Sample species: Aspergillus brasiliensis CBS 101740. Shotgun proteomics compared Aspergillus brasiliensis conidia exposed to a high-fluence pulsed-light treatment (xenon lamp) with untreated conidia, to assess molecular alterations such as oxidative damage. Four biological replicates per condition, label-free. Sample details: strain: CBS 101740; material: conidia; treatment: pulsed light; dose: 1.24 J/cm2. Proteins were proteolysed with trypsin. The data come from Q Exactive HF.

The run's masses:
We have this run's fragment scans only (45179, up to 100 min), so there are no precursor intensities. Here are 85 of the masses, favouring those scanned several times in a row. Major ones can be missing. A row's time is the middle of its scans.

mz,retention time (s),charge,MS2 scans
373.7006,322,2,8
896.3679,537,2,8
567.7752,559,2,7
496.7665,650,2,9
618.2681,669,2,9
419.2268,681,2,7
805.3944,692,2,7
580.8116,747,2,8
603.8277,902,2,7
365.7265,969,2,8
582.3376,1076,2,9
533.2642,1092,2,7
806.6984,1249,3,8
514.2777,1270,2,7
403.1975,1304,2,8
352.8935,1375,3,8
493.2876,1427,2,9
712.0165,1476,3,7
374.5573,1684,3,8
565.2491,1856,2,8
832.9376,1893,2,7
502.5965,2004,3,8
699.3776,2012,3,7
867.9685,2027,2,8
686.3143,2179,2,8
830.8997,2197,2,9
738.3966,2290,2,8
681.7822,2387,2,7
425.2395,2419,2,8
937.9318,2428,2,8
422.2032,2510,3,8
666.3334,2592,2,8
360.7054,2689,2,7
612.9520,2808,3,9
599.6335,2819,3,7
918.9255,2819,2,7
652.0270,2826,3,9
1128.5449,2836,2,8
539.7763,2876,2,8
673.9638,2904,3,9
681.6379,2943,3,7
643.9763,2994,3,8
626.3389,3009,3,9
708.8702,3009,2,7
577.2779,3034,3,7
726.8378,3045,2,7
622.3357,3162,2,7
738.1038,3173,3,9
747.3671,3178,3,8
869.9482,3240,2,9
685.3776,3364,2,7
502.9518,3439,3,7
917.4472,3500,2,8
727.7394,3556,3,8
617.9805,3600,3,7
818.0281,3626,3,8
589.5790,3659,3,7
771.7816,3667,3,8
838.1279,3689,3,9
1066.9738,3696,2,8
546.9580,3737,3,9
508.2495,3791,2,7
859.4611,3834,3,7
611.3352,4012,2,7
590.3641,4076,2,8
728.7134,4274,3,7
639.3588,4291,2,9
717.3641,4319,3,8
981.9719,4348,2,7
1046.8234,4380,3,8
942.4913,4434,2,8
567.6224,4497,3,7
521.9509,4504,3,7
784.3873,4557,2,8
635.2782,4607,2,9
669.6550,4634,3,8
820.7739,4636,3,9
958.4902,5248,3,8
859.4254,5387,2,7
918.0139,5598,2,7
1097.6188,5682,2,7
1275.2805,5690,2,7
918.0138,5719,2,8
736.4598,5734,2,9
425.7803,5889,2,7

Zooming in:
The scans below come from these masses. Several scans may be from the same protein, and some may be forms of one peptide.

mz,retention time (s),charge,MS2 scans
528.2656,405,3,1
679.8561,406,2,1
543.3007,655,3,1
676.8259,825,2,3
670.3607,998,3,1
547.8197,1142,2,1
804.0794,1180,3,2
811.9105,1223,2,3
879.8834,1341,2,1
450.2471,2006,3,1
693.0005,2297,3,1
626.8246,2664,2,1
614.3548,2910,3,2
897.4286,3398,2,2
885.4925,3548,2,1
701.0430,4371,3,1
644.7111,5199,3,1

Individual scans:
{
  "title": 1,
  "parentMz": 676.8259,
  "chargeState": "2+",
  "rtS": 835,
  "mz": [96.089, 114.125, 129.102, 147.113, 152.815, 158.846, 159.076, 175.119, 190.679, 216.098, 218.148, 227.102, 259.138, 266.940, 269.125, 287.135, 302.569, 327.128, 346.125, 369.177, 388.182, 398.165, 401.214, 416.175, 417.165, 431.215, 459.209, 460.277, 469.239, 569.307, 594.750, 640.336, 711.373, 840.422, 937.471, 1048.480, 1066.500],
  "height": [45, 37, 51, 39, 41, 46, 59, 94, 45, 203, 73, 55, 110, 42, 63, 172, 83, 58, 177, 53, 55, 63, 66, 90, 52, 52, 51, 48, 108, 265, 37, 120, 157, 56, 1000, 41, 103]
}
Fragment matches:
* 175.119 = y1 +R
* 401.214 = y3 +PE
* 569.307 = y5 +PA
* 640.336 = y6 +A
* 711.373 = y7 +A
* 840.422 = y8 +E
* 937.471 = y9 +P
* 469.239 = y9++
* 1066.500 = y10 +E
* 159.076 = b2 +TG
* 216.098 = b3 +G
* 287.135 = b4 +A
* 416.175 = b5 +E
* 269.125 = b4-H2O
* 398.165 = b5-H2O
* 259.138 = a4
* 388.182 = a5
* 227.102 = int. EP
* 369.177 = int. PEAA
Suggested sequence: TGGAEPEAAPAPER [firm, 99%]

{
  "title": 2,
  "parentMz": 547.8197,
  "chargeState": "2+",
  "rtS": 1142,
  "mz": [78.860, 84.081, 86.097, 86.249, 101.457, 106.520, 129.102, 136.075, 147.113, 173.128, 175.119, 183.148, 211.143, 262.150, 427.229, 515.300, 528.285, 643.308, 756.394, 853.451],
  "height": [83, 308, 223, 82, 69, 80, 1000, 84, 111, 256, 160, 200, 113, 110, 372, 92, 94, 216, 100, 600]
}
Fragment matches:
* 175.119 = y1 +R
* 528.285 = y5
* 643.308 = y6 +D
* 756.394 = y7 +L
* 853.451 = y8 +P
* 427.229 = y8++
* 183.148 = int. LP-CO
* 211.143 = int. LP
* 84.081 = K-NH3 immonium
* 86.097 = L/I immonium
Suggested sequence: KLPLDQAGPR [firm, 99%]

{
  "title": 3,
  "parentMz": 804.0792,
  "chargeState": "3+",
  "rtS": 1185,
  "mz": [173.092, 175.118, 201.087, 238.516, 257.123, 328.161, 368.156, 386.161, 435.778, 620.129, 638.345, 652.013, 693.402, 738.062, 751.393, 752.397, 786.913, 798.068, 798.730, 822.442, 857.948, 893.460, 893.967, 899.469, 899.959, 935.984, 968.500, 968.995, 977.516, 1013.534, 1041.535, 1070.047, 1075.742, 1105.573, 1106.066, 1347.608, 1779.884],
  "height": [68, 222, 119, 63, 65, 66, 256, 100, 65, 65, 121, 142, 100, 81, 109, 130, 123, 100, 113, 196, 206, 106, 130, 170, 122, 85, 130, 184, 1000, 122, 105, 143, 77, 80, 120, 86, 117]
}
Fragment matches:
* 175.118 = y1 +R
* 751.393 = y14++
* 786.913 = y15++ +A
* 822.442 = y16++ +A
* 857.948 = y17++ +A
* 893.460 = y18++ +A
* 977.516 = y20++ +PA
* 1041.535 = y22++ +GA
* 1105.573 = y24++ +AG
* 201.087 = b2 +EA
* 386.161 = b5 +AGG
* 1070.047 = b24++
* 968.500 = y20-H2O++
* 968.995 = y20-NH3++
* 368.156 = b5-H2O
* 173.092 = a2
* 798.068 = prec-H2O+++
* 257.123 = int. AAGG
* 893.967 = y18++ isotope
* 1106.066 = y24++ isotope
Suggested sequence: EAAGGAPAAAAAAAPE[+14.0157]PAREEPAPPR [speculative, 10%]; or EAAGGAPAAAAAAAPEPARE[+14.0157]EPAPPR [speculative, 10%]; or EAAGGAPAAAAAAAPEPAREE[+14.0157]PAPPR [speculative, 10%]; or EAAGGAPAAAAAAAPEPAR[+14.0157]EEPAPPR [speculative, 5%]
Too few site-determining ions to place the modification firmly.

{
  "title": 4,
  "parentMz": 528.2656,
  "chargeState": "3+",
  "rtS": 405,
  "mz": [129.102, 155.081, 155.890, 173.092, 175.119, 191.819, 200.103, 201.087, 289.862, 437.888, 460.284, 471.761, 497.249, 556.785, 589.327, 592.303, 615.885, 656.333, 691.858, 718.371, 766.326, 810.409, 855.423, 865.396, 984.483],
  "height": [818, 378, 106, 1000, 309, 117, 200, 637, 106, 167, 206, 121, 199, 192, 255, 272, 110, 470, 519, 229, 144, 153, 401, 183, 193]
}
Fragment matches:
* 175.119 = y1 +R
* 460.284 = y4 +TLA
* 589.327 = y5 +E
* 718.371 = y6 +E
* 855.423 = y7 +H
* 984.483 = y8 +E
* 556.785 = y9++ +K
* 592.303 = y10++ +A
* 656.333 = y12++ +GA
* 437.888 = y12+++
* 691.858 = y13++ +A
* 201.087 = b2 +AE
* 173.092 = a2
* 200.103 = int. AGA
Suggested sequence: AEAGAAKEHEETLAR [firm, 99%]

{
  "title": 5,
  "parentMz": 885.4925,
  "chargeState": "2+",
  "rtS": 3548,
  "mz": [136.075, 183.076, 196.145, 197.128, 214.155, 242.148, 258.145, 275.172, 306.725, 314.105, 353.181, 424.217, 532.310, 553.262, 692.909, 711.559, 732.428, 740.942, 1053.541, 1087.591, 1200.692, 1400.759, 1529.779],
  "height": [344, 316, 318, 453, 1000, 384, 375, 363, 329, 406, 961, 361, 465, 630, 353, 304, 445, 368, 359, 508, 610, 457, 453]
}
Fragment matches:
* 275.172 = y2 +QK
* 532.310 = y5 +SAV
* 732.428 = y7 +SI
* 1087.591 = y10 +NQL
* 1200.692 = y11 +L
* 1400.759 = y13 +AE
* 242.148 = b2 +QI
* 258.145 = y2-NH3
* 353.181 = b3-NH3
* 424.217 = b4-NH3
* 553.262 = b5-NH3
* 214.155 = a2
Suggested sequence: QIQAELNQLSISAVQK [good, 90%]

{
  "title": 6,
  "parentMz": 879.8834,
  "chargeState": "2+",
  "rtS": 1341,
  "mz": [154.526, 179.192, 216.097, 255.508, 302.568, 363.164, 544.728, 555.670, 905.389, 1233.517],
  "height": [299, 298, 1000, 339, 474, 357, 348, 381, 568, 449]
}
Fragment matches:
* 905.389 = y9
* 1233.517 = y12 +AEQ
* 216.097 = b2 +TN
* 363.164 = b3 +F
Suggested sequence: TNFYAEQGGQENDTGK [good, 90%]

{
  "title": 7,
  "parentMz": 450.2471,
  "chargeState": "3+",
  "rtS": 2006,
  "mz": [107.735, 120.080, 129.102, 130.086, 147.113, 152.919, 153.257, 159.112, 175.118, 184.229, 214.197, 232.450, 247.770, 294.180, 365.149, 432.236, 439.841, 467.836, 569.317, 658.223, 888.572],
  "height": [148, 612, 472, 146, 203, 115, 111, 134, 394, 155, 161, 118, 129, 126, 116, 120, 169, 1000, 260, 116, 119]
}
Fragment matches: nothing assigned
Suggested sequence: not identified

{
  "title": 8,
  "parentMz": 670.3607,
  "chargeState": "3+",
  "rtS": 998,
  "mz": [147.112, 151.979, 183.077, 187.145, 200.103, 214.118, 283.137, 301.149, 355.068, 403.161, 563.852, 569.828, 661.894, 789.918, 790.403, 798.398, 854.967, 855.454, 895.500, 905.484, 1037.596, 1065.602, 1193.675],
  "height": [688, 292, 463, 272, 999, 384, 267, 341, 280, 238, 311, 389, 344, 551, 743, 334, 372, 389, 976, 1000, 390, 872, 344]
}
Fragment matches:
* 147.112 = y1 +K
* 569.828 = y10++
* 854.967 = y15++
* 905.484 = y16++ +T
* 200.103 = b2 +AQ
* 301.149 = b3 +T
* 183.077 = b2-NH3
* 283.137 = b3-H2O
Suggested sequence: AQTLQEAEDKHKEAVALK [good, 90%]

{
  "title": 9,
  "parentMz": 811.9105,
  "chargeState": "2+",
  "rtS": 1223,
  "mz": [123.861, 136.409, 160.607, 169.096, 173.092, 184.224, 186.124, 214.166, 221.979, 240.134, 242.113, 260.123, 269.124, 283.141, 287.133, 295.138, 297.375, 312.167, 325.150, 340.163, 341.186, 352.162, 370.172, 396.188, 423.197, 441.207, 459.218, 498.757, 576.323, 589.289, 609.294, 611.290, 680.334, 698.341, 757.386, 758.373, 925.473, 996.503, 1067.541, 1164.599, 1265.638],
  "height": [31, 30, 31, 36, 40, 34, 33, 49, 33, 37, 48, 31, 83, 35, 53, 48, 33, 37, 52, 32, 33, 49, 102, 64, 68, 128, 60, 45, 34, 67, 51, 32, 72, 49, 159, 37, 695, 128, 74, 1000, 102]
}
Fragment matches:
* 589.289 = y5
* 757.386 = y7 +PA
* 925.473 = y9 +PA
* 996.503 = y10 +A
* 498.757 = y10++
* 1067.541 = y11 +A
* 1164.599 = y12 +P
* 1265.638 = y13 +T
* 287.133 = b4
* 459.218 = b6 +AT
* 698.341 = b9 +PAA
* 269.124 = b4-H2O
* 340.163 = b5-H2O
* 441.207 = b6-H2O
* 609.294 = b8-H2O
* 680.334 = b9-H2O
* 169.096 = int. PA
* 173.092 = int. AT
* 240.134 = int. PAA
* 242.113 = int. SAT-H2O
* 260.123 = int. SAT
Suggested sequence: AGASATPAAPAPAPSTER [good, 90%]

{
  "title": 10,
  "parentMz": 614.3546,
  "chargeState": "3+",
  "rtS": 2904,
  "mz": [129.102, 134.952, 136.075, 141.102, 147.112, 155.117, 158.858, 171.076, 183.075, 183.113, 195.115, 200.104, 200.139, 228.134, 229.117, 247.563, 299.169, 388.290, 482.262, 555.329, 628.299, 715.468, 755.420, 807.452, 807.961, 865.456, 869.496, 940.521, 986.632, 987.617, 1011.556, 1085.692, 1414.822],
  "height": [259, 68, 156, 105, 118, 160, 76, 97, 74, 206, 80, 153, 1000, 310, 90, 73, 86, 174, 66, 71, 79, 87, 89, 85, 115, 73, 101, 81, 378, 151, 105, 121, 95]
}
Fragment matches:
* 147.112 = y1 +K
* 388.290 = y3 +LK
* 715.468 = y6 +EVV
* 986.632 = y9 +GTI
* 1085.692 = y10 +V
* 1414.822 = y13 +NTN
* 807.452 = y15++ +AQ
* 228.134 = b2 +NI
* 299.169 = b3 +A
* 129.102 = y1-H2O
* 200.139 = a2
* 200.104 = int. AQ
* 229.117 = int. EV
* 807.961 = y15++ isotope
Suggested sequence: NIAQNTNVGTIEVVLKK [firm, 99%]

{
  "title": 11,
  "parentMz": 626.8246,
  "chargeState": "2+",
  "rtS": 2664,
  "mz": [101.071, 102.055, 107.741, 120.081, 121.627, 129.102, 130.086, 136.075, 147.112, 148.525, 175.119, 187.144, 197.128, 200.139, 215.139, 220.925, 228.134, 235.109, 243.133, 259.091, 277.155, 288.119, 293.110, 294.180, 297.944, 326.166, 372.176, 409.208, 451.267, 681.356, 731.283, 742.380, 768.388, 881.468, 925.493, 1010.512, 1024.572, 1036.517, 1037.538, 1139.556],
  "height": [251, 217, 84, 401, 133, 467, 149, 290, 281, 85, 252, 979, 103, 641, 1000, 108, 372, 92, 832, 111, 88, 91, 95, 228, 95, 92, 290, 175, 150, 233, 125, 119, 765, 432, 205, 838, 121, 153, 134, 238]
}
Fragment matches:
* 175.119 = y1 +R
* 451.267 = y3 +YI
* 681.356 = y5 +TE
* 768.388 = y6 +S
* 881.468 = y7 +I
* 1010.512 = y8 +E
* 1139.556 = y9 +E
* 243.133 = b2 +IE
* 372.176 = b3 +E
* 215.139 = a2
* 259.091 = int. EE
* 277.155 = int. YI
* 293.110 = int. EY
* 102.055 = E immonium
* 136.075 = Y immonium
Suggested sequence: IEEISTEYIR [firm, 99%]

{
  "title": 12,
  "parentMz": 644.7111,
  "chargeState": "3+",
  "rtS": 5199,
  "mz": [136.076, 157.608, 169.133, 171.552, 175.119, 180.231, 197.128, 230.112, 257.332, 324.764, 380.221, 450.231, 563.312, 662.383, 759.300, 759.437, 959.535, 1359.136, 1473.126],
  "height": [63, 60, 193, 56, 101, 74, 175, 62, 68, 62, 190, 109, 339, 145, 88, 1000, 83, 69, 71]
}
Fragment matches:
* 175.119 = y1 +R
* 450.231 = y4 +STS
* 563.312 = y5 +I
* 662.383 = y6 +V
* 759.437 = y7 +P
* 380.221 = y7++
* 230.112 = b3 +AAS
* 169.133 = int. PV-CO
* 197.128 = int. PV
Suggested sequence: AASFVLLSALSIPVISTSR [good, 90%]

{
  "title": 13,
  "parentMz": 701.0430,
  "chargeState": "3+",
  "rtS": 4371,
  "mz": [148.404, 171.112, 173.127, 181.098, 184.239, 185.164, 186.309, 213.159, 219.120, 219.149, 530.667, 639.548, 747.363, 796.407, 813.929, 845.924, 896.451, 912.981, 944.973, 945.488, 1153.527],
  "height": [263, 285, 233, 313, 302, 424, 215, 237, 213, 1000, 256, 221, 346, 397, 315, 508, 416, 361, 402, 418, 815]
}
Fragment matches:
* 796.407 = y13++
* 845.924 = y14++ +V
* 896.451 = y15++ +T
* 944.973 = y16++ +P
* 213.159 = b2 +IV
* 813.929 = y14-CH4SO++
* 912.981 = y16-CH4SO++
* 185.164 = a2
Suggested sequence: IVPTVVDQLGDM[+15.9949]FPELRR [tentative, 60%]

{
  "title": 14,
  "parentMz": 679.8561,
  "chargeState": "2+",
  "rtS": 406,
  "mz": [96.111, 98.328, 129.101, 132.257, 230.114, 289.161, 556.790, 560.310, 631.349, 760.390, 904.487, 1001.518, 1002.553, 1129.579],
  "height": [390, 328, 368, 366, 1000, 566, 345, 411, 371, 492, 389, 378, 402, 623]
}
Fragment matches:
* 560.310 = y4
* 631.349 = y5 +A
* 760.390 = y6 +E
* 1001.518 = y8 +LQ
* 1129.579 = y9 +Q
* 230.114 = b2 +TQ
* 556.790 = y9-NH3++
Suggested sequence: TQQLQEAEKQR [firm, 99%]

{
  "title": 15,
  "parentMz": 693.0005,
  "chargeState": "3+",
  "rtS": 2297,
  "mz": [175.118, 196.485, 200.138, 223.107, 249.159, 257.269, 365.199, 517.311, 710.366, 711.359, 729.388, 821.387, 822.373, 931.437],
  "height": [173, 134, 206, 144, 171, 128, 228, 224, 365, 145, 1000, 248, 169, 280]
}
Fragment matches:
* 175.118 = y1 +R
* 517.311 = y4 +TLQ
* 729.388 = y6 +PD
* 365.199 = y6++
* 931.437 = y8 +SD
* 223.107 = a2
Suggested sequence: YSAQM[+15.9949]HAINLSDPDTLQR selected as M+1 [tentative, 60%]

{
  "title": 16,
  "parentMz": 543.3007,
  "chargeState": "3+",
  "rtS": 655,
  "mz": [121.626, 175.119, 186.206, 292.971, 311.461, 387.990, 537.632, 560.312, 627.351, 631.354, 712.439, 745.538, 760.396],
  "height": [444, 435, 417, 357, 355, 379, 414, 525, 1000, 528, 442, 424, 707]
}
Relative to scan 14, the neutral mass is about 269.18 Da heavier. Recurring here: scan 14's y4, y5 and y6.
Fragment matches:
* 175.119 = y1 +R
* 560.312 = y4 +EKQ
* 631.354 = y5 +A
* 760.396 = y6 +E
* 627.351 = b5
* 537.632 = prec-NH3+++
Suggested sequence: IRTQQLQEAEKQR [good, 90%]

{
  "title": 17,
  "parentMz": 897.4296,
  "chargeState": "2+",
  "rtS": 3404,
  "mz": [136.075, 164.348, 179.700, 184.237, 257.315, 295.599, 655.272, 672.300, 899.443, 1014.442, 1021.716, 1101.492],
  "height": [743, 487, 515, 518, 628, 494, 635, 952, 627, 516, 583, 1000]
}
Fragment matches:
* 672.300 = y6
* 899.443 = y9 +GAV
* 1014.442 = y10 +D
* 1101.492 = y11 +S
* 655.272 = y6-NH3
Suggested sequence: TLM[+15.9949]FAISDGAVPNNDGR [good, 90%]

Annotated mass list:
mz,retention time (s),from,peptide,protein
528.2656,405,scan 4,AEAGAAKEHEETLAR,TIF32
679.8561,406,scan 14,TQQLQEAEKQR,TIF32
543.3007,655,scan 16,IRTQQLQEAEKQR,TIF32
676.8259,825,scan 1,TGGAEPEAAPAPER,TIF32
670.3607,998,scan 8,AQTLQEAEDKHKEAVALK,TIF32
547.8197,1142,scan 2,KLPLDQAGPR,GTP-binding protein ypt5 (A0A1L9UHQ0)
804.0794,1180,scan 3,EAAGGAPAAAAAAAPE[+14.0157]PAREEPAPPR (only a guess),"TIF32, if the peptide is right"
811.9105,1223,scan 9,AGASATPAAPAPAPSTER,TIF32
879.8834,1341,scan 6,TNFYAEQGGQENDTGK,ALA1
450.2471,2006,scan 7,unknown,-
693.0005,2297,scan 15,YSAQM[+15.9949]HAINLSDPDTLQR selected as M+1 (uncertain),"TIF32, if the peptide is right"
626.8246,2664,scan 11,IEEISTEYIR,ALA1
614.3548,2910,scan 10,NIAQNTNVGTIEVVLKK,TIF32
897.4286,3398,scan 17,TLM[+15.9949]FAISDGAVPNNDGR,ALA1
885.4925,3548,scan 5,QIQAELNQLSISAVQK,ALA1
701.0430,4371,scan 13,IVPTVVDQLGDM[+15.9949]FPELRR (uncertain),"ALA1, if the peptide is right"
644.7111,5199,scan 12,AASFVLLSALSIPVISTSR,TIF32

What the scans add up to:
- Scans 1, 4, 8, 9, 10, 12, 14 and 16: 8 peptides of Eukaryotic translation initiation factor 3 subunit A (TIF32, A0A1L9UTE8). These scans cover residues 78-94, 342-360, 593-607, 635-647, 762-779, 932-945 and 1013-1030 of its 1079 residues. Scans 3 and 15 may belong here too.
- Scans 5, 6, 11 and 17: 4 peptides of Alanine--tRNA ligase (ALA1, A0A1L9UII1). These scans cover residues 368-384, 593-608, 710-719 and 850-865 of its 1019 residues. Scan 13 may belong here too.